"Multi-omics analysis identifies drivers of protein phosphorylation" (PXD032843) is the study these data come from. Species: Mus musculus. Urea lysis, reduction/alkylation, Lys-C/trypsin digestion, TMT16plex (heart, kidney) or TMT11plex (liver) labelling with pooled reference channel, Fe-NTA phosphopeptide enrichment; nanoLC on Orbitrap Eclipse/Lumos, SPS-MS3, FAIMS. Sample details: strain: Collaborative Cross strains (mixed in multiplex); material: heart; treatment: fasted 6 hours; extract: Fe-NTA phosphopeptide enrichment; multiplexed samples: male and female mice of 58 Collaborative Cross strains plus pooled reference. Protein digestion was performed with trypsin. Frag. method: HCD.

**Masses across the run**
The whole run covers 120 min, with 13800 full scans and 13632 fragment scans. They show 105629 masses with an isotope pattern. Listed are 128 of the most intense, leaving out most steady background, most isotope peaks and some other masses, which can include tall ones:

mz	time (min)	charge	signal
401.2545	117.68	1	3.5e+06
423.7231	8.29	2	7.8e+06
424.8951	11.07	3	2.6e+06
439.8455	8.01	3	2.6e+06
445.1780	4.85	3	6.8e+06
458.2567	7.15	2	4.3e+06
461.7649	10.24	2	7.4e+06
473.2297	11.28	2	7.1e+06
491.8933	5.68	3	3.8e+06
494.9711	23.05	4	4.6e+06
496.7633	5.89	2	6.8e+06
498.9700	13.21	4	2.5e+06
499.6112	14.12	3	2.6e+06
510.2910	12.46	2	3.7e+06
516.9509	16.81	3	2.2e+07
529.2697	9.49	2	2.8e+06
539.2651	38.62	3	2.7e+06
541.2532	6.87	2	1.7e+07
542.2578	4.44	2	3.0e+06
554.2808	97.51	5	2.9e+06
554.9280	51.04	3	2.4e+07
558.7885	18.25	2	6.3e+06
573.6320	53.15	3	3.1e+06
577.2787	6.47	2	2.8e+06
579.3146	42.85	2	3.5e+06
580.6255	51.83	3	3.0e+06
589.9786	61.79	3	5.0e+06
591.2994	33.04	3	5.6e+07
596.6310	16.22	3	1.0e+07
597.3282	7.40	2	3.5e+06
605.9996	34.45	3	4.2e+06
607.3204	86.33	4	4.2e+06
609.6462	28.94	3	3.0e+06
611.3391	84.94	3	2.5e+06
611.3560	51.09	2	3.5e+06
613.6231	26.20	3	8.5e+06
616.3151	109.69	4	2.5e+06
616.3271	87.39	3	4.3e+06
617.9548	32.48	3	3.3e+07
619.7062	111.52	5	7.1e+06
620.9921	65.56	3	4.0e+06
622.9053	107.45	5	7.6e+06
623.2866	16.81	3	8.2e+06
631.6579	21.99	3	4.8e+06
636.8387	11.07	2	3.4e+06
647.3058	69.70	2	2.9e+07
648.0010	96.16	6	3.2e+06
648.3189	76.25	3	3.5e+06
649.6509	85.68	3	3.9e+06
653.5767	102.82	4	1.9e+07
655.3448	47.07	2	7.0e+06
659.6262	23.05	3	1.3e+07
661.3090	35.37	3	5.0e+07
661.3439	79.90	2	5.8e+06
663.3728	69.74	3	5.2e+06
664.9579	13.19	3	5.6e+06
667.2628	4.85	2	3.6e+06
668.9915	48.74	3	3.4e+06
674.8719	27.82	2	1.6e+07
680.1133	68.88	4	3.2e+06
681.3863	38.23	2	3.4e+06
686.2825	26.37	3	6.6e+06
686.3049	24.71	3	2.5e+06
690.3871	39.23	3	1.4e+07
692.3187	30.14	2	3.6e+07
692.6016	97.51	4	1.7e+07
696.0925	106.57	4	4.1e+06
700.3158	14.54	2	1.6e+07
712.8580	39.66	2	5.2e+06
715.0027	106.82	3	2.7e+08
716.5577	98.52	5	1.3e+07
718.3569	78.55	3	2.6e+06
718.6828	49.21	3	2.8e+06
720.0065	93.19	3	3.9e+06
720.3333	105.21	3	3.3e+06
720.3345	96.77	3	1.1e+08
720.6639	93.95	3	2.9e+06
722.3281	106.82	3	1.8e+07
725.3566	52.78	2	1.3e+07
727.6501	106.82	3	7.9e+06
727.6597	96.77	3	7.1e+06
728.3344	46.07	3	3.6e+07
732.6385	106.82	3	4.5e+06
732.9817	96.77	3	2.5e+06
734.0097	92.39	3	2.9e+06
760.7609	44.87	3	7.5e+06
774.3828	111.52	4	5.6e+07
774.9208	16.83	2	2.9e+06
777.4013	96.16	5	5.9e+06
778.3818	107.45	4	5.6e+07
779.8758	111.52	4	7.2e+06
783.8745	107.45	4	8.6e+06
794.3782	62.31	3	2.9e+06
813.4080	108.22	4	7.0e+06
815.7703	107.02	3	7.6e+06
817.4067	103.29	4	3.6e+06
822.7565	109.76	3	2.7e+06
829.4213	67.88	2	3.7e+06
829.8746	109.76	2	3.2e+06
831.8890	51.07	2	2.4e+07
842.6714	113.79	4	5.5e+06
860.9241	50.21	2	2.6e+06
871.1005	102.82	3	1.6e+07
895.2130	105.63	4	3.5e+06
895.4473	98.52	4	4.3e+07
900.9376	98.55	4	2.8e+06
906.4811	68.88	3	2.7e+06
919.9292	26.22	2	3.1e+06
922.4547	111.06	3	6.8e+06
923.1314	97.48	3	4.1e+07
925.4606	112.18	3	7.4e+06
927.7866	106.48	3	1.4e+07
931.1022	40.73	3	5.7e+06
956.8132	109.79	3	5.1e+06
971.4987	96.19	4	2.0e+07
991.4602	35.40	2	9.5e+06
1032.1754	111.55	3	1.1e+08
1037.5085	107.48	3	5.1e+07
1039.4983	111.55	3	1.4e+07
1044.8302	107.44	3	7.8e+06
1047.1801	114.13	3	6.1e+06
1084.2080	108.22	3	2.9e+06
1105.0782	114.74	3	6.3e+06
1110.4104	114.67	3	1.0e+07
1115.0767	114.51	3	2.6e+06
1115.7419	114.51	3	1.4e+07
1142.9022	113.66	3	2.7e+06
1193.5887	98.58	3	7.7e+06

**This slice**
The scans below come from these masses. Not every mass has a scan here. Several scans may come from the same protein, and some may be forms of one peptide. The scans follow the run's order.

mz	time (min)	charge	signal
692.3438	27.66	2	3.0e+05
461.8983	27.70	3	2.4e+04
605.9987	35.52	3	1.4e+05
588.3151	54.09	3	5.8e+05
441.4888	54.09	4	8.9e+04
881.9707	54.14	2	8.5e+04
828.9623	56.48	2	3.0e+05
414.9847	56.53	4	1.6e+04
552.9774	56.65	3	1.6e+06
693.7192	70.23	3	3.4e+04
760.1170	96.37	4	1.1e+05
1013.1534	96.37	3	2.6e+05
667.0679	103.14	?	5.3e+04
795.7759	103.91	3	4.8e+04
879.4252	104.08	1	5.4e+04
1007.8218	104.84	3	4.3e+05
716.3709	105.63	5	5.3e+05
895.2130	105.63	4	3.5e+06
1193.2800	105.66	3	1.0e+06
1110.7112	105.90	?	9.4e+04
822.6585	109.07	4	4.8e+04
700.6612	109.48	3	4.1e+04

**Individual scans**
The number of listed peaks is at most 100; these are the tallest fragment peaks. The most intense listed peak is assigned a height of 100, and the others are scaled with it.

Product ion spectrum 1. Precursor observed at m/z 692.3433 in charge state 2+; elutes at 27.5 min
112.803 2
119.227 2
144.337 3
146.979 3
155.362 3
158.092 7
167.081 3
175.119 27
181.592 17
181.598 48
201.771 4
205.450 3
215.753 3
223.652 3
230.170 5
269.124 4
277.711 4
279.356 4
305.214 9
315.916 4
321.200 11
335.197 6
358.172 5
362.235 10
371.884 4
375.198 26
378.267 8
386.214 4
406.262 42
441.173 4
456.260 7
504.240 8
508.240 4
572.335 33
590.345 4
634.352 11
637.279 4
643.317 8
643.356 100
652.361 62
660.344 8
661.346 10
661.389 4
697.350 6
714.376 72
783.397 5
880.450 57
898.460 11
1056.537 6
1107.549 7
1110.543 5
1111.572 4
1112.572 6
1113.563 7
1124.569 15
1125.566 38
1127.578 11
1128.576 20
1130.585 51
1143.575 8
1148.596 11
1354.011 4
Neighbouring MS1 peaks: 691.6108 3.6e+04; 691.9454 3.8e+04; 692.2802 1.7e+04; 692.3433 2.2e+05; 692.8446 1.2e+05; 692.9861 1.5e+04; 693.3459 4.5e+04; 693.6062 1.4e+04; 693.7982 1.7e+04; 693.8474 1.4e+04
Matched peaks: 175.119: y1, 375.198: y3, 504.240: y4, 714.376: y6, 406.262: b1, 880.450: b5, 158.092: y1-NH3, 358.172: y3-NH3, 697.350: y6-NH3, 783.397: y7-H3PO4, 572.335: b3-H3PO4, 378.267: a1, 643.356: precursor-H3PO4(2+), 305.214: cleaved tag
Likeliest peptide: (tmtpro)-TPS(ph)PIEAER (secure)
From: Titin (Ttn, A2ASS6)

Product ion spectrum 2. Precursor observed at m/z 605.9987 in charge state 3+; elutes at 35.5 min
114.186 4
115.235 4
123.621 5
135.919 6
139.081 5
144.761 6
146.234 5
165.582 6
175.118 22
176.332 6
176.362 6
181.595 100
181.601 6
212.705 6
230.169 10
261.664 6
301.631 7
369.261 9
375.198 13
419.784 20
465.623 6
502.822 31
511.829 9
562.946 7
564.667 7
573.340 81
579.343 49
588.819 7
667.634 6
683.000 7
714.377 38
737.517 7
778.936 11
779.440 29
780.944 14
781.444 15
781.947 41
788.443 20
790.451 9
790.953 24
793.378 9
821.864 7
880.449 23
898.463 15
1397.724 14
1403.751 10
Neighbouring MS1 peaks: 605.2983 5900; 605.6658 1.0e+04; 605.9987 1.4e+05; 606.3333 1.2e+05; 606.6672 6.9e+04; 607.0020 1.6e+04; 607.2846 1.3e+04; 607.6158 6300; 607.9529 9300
Against scan 1, this peptide measures about 432.30 Da heavier. The peaks in common include that scan's y1, y3 and y6.
Matched peaks: 175.118: y1, 375.198: y3, 714.377: y6, 737.517: b1, 369.261: b1(2+), 419.784: b2(2+), 880.449: y8-H3PO4, 502.822: b4-H3PO4(2+), 573.340: precursor-H3PO4(3+)
Likeliest peptide: (tmtpro)-K(tmtpro)TPS(ph)PIEAER (probable) or (tmtpro)-K(tmtpro)T(ph)PSPIEAER (outside chance)
Positional isomers that this scan does not fully resolve.
From: Titin (Ttn, A2ASS6)

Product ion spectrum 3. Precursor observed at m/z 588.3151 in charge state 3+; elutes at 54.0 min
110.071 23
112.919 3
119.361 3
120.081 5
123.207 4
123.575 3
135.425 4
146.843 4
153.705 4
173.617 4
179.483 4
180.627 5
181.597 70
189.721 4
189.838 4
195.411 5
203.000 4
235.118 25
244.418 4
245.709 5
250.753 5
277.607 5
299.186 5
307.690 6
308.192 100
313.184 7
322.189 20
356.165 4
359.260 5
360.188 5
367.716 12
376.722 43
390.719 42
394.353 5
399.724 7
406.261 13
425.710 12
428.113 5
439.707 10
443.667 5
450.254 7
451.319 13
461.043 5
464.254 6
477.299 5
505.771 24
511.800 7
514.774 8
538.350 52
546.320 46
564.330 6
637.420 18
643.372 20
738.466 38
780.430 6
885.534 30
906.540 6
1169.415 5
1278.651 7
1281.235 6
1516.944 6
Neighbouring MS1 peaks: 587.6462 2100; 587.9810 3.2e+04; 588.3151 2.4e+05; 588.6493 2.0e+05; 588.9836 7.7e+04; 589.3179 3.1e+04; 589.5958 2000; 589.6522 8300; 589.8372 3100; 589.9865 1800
Matched peaks: 451.319: y1, 538.350: y2, 637.420: y3, 738.466: y4, 885.534: y5, 511.800: y6(2+), 406.261: b1, 477.299: b2, 439.707: b5(2+), 546.320: b3-H3PO4, 643.372: b4-H3PO4, 780.430: b5-H3PO4, 390.719: b5-H3PO4(2+), 464.254: b6-H3PO4(2+), 514.774: b7-H3PO4(2+), 235.118: PH internal, 110.071: immonium H, 120.081: immonium F
Likeliest peptide: (tmtpro)-TAS(ph)PHFTVSK(tmtpro) (secure)
From: Titin (Ttn, A2ASS6)

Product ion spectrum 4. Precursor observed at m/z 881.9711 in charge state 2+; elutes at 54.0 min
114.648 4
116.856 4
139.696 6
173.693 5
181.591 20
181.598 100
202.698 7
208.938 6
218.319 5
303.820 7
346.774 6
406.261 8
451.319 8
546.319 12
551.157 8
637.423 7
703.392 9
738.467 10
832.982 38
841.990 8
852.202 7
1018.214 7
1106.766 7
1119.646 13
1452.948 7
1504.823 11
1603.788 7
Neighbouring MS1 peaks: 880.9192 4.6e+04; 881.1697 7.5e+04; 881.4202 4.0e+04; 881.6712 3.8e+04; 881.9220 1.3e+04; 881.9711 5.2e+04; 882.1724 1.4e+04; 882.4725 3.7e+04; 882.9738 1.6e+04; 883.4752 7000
Same neutral mass as scan 3, at another charge and at about the same time. Recurring here: scan 3's b1, y1, y3 and y4.
Matched peaks: 451.319: y1, 637.423: y3, 738.467: y4, 1119.646: y7, 406.261: b1, 546.319: b3-H3PO4, 832.982: precursor-H3PO4(2+)
Likeliest peptide: (tmtpro)-TAS(ph)PHFTVSK(tmtpro) (secure)
From: Titin (Ttn, A2ASS6)

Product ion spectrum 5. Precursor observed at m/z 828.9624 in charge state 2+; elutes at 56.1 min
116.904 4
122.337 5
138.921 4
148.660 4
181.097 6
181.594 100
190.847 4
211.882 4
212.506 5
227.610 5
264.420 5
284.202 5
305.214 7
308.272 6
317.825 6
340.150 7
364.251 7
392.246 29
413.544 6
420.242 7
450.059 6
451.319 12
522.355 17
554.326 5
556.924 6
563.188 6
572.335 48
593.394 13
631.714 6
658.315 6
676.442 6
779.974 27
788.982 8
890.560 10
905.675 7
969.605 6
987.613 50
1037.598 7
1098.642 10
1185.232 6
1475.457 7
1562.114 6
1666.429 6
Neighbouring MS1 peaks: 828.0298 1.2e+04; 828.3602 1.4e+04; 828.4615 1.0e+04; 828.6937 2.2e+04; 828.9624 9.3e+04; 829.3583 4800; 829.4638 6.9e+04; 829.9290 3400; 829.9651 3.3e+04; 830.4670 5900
Matched peaks: 451.319: y1, 522.355: y2, 593.394: y3, 890.560: y6, 987.613: y7, 392.246: b1, 969.605: y7-H2O, 572.335: b3-H3PO4, 1037.598: b8-H3PO4, 364.251: a1, 779.974: precursor-H3PO4(2+), 305.214: cleaved tag
Likeliest peptide: (tmtpro)-SPT(ph)PPSIAAK(tmtpro) (secure)
From: Titin (Ttn, A2ASS6)

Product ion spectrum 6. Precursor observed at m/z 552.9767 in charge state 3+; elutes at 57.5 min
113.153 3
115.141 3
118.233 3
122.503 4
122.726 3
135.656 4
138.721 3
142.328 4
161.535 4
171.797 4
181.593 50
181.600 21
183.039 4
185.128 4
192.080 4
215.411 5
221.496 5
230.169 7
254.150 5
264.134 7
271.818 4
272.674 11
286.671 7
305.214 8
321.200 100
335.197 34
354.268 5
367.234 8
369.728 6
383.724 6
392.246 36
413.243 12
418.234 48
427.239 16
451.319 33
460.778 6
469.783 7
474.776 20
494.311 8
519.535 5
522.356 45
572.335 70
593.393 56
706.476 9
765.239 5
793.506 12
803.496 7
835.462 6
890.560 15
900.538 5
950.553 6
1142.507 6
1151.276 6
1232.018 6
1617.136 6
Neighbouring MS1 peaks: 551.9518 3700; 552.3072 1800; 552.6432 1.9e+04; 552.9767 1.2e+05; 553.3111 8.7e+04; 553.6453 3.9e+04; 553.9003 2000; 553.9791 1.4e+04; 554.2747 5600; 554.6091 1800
The same neutral mass as scan 5, at another charge. Recurring here: that scan's b1, y1, y2, y3 and y6.
Matched peaks: 451.319: y1, 522.356: y2, 593.393: y3, 706.476: y4, 793.506: y5, 890.560: y6, 494.311: y7(2+), 392.246: b1, 572.335: b3-H3PO4, 305.214: cleaved tag
Likeliest peptide: (tmtpro)-SPT(ph)PPSIAAK(tmtpro) (secure)
From: Titin (Ttn, A2ASS6)

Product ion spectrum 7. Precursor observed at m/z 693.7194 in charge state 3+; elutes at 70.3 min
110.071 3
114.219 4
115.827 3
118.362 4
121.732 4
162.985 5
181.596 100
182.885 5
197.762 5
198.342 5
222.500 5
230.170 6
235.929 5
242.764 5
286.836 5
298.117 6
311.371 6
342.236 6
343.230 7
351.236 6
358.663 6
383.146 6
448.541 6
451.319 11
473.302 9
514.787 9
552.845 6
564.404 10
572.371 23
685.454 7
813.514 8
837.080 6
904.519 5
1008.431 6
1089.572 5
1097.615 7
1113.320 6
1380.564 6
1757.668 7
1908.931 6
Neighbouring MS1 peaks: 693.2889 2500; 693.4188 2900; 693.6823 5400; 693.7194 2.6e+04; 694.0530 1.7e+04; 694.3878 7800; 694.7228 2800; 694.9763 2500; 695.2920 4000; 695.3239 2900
Matched peaks: 451.319: y1, 564.404: y2, 351.236: y3(2+), 473.302: b2, 572.371: b3, 685.454: b4, 813.514: b5, 1097.615: y7-H3PO4, 110.071: immonium H
Likeliest peptide: (tmtpro)-PAVIQAPS(ph)ETHIK(tmtpro) (uncertain) or (tmtpro)-PAVIQAPSET(ph)HIK(tmtpro) (uncertain)
Positional isomers that this scan does not fully resolve.
From: Titin (Ttn, A2ASS6)

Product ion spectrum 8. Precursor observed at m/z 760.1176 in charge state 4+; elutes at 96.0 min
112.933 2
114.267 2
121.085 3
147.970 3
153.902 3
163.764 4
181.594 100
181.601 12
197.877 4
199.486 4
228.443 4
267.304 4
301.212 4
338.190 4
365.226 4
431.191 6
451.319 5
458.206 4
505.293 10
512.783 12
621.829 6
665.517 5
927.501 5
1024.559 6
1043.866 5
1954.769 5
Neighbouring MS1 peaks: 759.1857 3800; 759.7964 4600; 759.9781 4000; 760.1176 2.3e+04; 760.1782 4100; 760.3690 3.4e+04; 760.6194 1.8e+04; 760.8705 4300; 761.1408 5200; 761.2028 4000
Matched peaks: 451.319: y1, 927.501: y5, 1024.559: y6, 512.783: y6(2+), 505.293: b2
Likeliest peptide: (tmtpro)-AEPT(ph)PSPQFPFADM(ox)PPPDTYK(tmtpro) (outside chance) or (tmtpro)-AEPTPS(ph)PQFPFADM(ox)PPPDTYK(tmtpro) (outside chance)
Positional isomers that this scan does not fully resolve.
From: Titin (Ttn, A2ASS6), if the peptide is right

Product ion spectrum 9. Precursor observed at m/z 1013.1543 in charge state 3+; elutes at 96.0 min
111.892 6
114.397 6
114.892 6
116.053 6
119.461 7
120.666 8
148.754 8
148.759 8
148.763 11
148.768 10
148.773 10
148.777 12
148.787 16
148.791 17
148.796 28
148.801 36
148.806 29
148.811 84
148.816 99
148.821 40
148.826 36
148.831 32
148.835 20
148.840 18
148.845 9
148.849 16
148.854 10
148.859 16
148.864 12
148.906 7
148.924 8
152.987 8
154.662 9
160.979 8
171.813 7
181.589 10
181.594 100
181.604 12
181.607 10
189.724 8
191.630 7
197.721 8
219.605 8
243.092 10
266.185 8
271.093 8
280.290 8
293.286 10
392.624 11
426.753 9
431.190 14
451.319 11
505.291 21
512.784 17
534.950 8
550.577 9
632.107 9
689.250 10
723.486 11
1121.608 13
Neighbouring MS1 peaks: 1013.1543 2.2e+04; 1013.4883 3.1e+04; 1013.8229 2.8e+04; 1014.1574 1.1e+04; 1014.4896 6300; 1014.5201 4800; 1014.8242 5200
Matched peaks: 451.319: y1, 512.784: y6(2+), 1121.608: y7, 505.291: b2
Likeliest peptide: (tmtpro)-AEPTPS(ph)PQFPFADM(ox)PPPDTYK(tmtpro) (outside chance) or (tmtpro)-AEPT(ph)PSPQFPFADM(ox)PPPDTYK(tmtpro) (outside chance)
Positional isomers that this scan does not fully resolve.
From: Titin (Ttn, A2ASS6), if the peptide is right

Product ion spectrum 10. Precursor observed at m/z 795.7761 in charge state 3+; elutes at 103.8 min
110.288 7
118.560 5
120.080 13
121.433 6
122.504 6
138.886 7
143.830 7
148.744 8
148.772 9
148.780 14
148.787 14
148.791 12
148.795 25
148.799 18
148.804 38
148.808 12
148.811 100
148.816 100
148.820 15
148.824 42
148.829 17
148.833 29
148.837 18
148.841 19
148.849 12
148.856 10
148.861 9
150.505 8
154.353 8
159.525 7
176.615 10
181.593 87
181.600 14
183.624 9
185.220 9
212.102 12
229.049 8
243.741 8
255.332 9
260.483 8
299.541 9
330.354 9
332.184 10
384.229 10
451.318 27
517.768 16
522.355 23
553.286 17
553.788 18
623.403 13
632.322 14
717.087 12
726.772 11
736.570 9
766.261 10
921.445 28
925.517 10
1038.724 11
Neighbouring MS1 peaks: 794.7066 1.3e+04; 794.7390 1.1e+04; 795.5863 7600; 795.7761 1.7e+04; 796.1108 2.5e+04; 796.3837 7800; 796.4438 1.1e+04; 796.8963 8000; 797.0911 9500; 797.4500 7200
Matched peaks: 451.318: y1, 522.355: y2, 623.403: y3, 921.445: b5
Likeliest peptide: (tmtpro)-QETEEIAASMVVVATAK(tmtpro) (probable)
From: Titin (Ttn, A2ASS6)

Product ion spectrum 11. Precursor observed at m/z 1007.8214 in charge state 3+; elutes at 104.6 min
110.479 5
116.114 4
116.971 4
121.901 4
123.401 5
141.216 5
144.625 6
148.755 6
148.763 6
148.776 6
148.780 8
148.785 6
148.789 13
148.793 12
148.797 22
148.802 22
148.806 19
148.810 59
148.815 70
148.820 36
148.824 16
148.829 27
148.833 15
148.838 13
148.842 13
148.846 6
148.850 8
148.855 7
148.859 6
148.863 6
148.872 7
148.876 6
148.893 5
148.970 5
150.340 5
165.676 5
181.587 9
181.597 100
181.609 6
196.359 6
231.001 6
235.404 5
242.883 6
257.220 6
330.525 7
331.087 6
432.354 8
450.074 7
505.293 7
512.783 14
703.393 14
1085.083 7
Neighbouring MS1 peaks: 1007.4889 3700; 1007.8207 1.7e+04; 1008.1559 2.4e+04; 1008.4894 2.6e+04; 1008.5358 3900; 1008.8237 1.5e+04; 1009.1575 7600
Matched peaks: 512.783: y6(2+), 505.293: b2, 703.393: b4
Likeliest peptide: (tmtpro)-AEPTPS(ph)PQFPFADMPPPDTYK(tmtpro) (uncertain)
From: Titin (Ttn, A2ASS6), if the peptide is right

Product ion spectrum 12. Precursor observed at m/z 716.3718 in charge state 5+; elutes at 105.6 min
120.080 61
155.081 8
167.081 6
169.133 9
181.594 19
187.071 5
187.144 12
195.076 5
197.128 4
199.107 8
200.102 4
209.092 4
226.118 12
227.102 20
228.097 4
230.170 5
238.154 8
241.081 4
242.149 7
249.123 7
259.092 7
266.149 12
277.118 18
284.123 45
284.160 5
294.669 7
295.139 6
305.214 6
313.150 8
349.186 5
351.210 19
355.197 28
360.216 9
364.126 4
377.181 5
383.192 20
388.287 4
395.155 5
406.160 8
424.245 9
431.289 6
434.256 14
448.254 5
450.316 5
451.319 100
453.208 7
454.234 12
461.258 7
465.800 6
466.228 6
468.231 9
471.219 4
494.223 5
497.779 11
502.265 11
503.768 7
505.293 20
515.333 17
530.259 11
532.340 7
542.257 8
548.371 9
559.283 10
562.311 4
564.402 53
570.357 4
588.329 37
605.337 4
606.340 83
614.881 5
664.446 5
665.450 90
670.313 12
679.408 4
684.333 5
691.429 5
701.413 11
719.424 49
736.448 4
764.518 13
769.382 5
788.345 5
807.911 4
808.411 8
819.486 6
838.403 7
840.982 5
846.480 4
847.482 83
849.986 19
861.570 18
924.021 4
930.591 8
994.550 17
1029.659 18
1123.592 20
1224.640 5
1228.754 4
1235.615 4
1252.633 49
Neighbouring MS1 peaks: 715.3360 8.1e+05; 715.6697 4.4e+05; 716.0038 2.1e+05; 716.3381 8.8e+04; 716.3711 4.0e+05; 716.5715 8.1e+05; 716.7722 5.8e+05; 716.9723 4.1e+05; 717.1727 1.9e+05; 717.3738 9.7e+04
Matched peaks: 451.319: y1, 564.402: y2, 665.450: y3, 764.518: y4, 861.570: y5, 431.289: y5(2+), 434.256: b1, 505.293: b2, 606.340: b3, 719.424: b4, 847.482: b5, 994.550: b6, 1123.592: b7, 1252.633: b8, 930.591: y6-H3PO4, 465.800: y6-H3PO4(2+), 1029.659: y7-H3PO4, 515.333: y7-H3PO4(2+), 1228.754: y9-H3PO4, 614.881: y9-H3PO4(2+), 849.986: y15-H3PO4(2+), 588.329: b3-H2O, 701.413: b4-H2O, 1235.615: b8-NH3, 691.429: a4, 819.486: a5, 1224.640: a8, 155.081: PG internal, 169.133: PV-CO internal, 187.071: EG internal, 197.128: PV internal, 199.107: EP-CO internal, 200.102: AQ internal, 209.092: EP-H2O internal, 226.118: PGA internal, 227.102: EP internal, 241.081: EE-H2O internal, 242.149: LQ internal, 249.123: FE-CO internal, 259.092: EE internal, 277.118: FE internal, 284.123: PEG internal, 313.150: PGAS internal, 364.126: VS(ph)P internal, 383.192: PEGV internal, 406.160: FEE internal, 471.219: PGASSA internal, 530.259: PEGVF internal, 120.080: immonium F, 305.214: cleaved tag
Likeliest peptide: (tmtpro)-EATLQFEEPEGVFPGASSAAQVS(ph)PVTIK(tmtpro) (secure)
From: Titin (Ttn, A2ASS6)

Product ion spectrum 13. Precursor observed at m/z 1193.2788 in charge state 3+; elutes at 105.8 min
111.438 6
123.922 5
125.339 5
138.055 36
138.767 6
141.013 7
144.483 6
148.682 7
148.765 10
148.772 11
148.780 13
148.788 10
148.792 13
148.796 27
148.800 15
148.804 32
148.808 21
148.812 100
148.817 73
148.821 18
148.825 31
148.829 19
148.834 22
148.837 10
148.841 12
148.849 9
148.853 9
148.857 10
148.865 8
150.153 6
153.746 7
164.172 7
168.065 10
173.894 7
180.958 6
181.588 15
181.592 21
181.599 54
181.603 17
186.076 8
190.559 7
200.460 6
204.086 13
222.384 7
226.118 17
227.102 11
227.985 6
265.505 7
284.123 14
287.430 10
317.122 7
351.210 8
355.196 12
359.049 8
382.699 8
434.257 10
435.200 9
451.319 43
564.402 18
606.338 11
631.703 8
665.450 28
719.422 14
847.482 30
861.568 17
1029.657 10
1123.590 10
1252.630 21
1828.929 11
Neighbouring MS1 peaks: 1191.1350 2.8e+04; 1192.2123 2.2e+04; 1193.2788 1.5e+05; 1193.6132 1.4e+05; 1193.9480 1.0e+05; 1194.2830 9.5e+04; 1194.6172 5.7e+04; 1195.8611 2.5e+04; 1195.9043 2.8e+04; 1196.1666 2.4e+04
The same neutral mass as scan 12, in a different charge state and at about the same time. Shared peaks include scan 12's b4, b5, b7, b8, y1, y2, y3 and y5.
Matched peaks: 451.319: y1, 564.402: y2, 665.450: y3, 861.568: y5, 434.257: b1, 606.338: b3, 719.422: b4, 847.482: b5, 1123.590: b7, 1252.630: b8, 1029.657: y7-H3PO4
Likeliest peptide: (tmtpro)-EATLQFEEPEGVFPGASSAAQVS(ph)PVTIK(tmtpro) (probable)
From: Titin (Ttn, A2ASS6)

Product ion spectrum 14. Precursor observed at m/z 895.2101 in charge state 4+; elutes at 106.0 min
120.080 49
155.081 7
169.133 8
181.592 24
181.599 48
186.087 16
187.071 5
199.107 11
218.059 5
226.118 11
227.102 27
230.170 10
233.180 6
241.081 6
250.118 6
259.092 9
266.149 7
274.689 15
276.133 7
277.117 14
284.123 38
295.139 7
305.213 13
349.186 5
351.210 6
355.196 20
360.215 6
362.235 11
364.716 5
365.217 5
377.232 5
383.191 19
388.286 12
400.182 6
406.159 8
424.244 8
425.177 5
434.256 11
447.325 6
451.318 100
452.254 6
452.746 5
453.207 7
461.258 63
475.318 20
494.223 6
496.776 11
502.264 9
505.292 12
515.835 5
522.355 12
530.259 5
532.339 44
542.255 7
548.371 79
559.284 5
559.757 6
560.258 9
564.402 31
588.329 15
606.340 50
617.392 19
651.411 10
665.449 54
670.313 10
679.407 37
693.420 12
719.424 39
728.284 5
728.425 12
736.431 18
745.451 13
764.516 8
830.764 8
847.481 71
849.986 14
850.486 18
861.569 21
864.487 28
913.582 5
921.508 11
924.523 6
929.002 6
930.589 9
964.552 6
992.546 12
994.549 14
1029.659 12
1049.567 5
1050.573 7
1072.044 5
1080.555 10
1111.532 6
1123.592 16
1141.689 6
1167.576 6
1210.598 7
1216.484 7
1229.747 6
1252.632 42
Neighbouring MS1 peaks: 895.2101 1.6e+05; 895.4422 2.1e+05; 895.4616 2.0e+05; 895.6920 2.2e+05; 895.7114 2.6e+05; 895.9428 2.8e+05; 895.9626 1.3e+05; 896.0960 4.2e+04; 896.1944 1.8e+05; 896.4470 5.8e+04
The same neutral mass as scan 13, at another charge and at about the same time. Recurring here: scan 13's b4, b5, b7, b8, y1, y2, y3 and y5.
Matched peaks: 451.318: y1, 564.402: y2, 665.449: y3, 764.516: y4, 861.569: y5, 434.256: b1, 505.292: b2, 606.340: b3, 719.424: b4, 847.481: b5, 994.549: b6, 1123.592: b7, 1252.632: b8, 930.589: y6-H3PO4, 1029.659: y7-H3PO4, 849.986: y15-H3PO4(2+), 588.329: b3-H2O, 226.118: PGA internal, 284.123: PEG internal, 383.191: PEGV internal, 400.182: PGASS internal, 406.159: FEE internal, 530.259: PEGVF internal, 120.080: immonium F, 305.213: cleaved tag, 850.486: y15-H3PO4(2+) M+1
Likeliest peptide: (tmtpro)-EATLQFEEPEGVFPGASSAAQVS(ph)PVTIK(tmtpro) (secure)
From: Titin (Ttn, A2ASS6)

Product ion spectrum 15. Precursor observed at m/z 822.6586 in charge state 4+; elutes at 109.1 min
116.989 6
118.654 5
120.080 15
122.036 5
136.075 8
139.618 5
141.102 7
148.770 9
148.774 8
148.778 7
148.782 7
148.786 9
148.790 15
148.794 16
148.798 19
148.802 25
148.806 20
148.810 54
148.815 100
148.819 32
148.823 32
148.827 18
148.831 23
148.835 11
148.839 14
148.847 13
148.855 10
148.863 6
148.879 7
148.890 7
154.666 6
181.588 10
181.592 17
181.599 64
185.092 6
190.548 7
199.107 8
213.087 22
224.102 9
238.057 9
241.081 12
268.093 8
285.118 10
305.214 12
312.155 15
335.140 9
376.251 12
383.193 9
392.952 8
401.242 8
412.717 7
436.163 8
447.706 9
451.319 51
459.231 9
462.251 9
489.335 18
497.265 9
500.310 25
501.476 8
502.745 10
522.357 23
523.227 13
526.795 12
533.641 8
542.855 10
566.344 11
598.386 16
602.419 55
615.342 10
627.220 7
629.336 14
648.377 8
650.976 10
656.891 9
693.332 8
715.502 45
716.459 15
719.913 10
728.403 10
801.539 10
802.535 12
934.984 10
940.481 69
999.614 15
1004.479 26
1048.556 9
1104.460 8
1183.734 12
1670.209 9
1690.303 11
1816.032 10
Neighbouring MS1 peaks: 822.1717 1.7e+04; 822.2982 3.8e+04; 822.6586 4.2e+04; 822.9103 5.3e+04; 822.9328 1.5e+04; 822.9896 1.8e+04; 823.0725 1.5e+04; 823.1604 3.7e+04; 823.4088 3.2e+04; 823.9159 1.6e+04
Matched peaks: 523.227: y4, 693.332: y6, 1004.479: y9, 502.745: y9(2+), 376.251: b1, 489.335: b2, 602.419: b3, 715.502: b4, 802.535: b5, 459.231: y4-CH4SO, 629.336: y6-CH4SO, 728.403: y7-CH4SO, 940.481: y9-CH4SO, 999.614: b7-H3PO4, 1183.734: b9-H3PO4, 305.214: cleaved tag
Likeliest peptide: (tmtpro)-ALLLSQS(ph)LAEGC(cam)VESLEVPDVAVSNM(ox)R (favoured) or (tmtpro)-ALLLS(ph)QSLAEGC(cam)VESLEVPDVAVSNM(ox)R (outside chance)
Positional isomers that this scan does not fully resolve.
From: Titin (Ttn, A2ASS6)

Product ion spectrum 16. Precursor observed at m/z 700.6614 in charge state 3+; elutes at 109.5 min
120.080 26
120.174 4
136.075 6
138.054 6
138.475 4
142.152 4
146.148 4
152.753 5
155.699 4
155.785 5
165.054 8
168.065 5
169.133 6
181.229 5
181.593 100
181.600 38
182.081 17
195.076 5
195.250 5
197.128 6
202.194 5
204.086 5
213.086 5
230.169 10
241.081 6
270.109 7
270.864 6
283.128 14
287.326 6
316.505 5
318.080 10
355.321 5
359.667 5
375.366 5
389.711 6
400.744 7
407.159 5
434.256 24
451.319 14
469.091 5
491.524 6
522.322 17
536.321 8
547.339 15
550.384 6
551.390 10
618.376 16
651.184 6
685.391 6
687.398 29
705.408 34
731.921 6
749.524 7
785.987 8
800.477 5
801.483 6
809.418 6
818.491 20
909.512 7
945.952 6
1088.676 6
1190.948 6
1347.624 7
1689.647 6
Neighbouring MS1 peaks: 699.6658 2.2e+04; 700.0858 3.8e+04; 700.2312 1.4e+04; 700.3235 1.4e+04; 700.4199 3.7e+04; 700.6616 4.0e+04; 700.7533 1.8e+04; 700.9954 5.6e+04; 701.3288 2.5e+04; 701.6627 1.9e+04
Matched peaks: 182.081: y1, 283.128: y2, 434.256: b1, 547.339: b2, 618.376: b3, 705.408: b4, 818.491: b5, 687.398: b4-H2O, 800.477: b5-H2O, 120.080: immonium F, 136.075: immonium Y
Likeliest peptide: (tmtpro)-EIASLLS(ph)AEEDFQTY (secure)
From: Titin (Ttn, A2ASS6)

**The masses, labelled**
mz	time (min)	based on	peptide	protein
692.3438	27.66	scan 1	(tmtpro)-TPS(ph)PIEAER	Ttn
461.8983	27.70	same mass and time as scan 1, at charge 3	(tmtpro)-TPS(ph)PIEAER	Ttn
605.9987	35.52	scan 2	(tmtpro)-K(tmtpro)TPS(ph)PIEAER (site uncertain)	Ttn
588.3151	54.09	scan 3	(tmtpro)-TAS(ph)PHFTVSK(tmtpro)	Ttn
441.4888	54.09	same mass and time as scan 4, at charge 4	(tmtpro)-TAS(ph)PHFTVSK(tmtpro)	Ttn
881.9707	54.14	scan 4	(tmtpro)-TAS(ph)PHFTVSK(tmtpro)	Ttn
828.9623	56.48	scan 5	(tmtpro)-SPT(ph)PPSIAAK(tmtpro)	Ttn
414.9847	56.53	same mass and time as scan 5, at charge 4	(tmtpro)-SPT(ph)PPSIAAK(tmtpro)	Ttn
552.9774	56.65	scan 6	(tmtpro)-SPT(ph)PPSIAAK(tmtpro)	Ttn
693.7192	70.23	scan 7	(tmtpro)-PAVIQAPS(ph)ETHIK(tmtpro) (site uncertain)	Ttn
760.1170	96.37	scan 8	(tmtpro)-AEPT(ph)PSPQFPFADM(ox)PPPDTYK(tmtpro) (only a guess)	Ttn, if the peptide is right
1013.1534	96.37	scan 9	(tmtpro)-AEPTPS(ph)PQFPFADM(ox)PPPDTYK(tmtpro) (only a guess)	Ttn, if the peptide is right
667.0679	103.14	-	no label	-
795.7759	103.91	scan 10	(tmtpro)-QETEEIAASMVVVATAK(tmtpro)	Ttn
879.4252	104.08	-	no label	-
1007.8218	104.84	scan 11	(tmtpro)-AEPTPS(ph)PQFPFADMPPPDTYK(tmtpro) (uncertain)	Ttn, if the peptide is right
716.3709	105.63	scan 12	(tmtpro)-EATLQFEEPEGVFPGASSAAQVS(ph)PVTIK(tmtpro)	Ttn
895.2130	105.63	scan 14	(tmtpro)-EATLQFEEPEGVFPGASSAAQVS(ph)PVTIK(tmtpro)	Ttn
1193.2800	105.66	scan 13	(tmtpro)-EATLQFEEPEGVFPGASSAAQVS(ph)PVTIK(tmtpro)	Ttn
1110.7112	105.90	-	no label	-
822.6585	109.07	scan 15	(tmtpro)-ALLLSQS(ph)LAEGC(cam)VESLEVPDVAVSNM(ox)R (site uncertain)	Ttn
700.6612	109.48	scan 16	(tmtpro)-EIASLLS(ph)AEEDFQTY	Ttn

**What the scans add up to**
- Scans 1, 2, 3, 4, 5, 6, 7, 10, 12, 13, 14, 15 and 16: 9 peptides of Titin (Ttn, A2ASS6). These scans cover residues 264-273, 558-574, 767-779, 812-821, 3460-3474, 3848-3875, 3925-3951 and 12868-12877 of its 35213 residues. Scans 8, 9 and 11 may belong here too.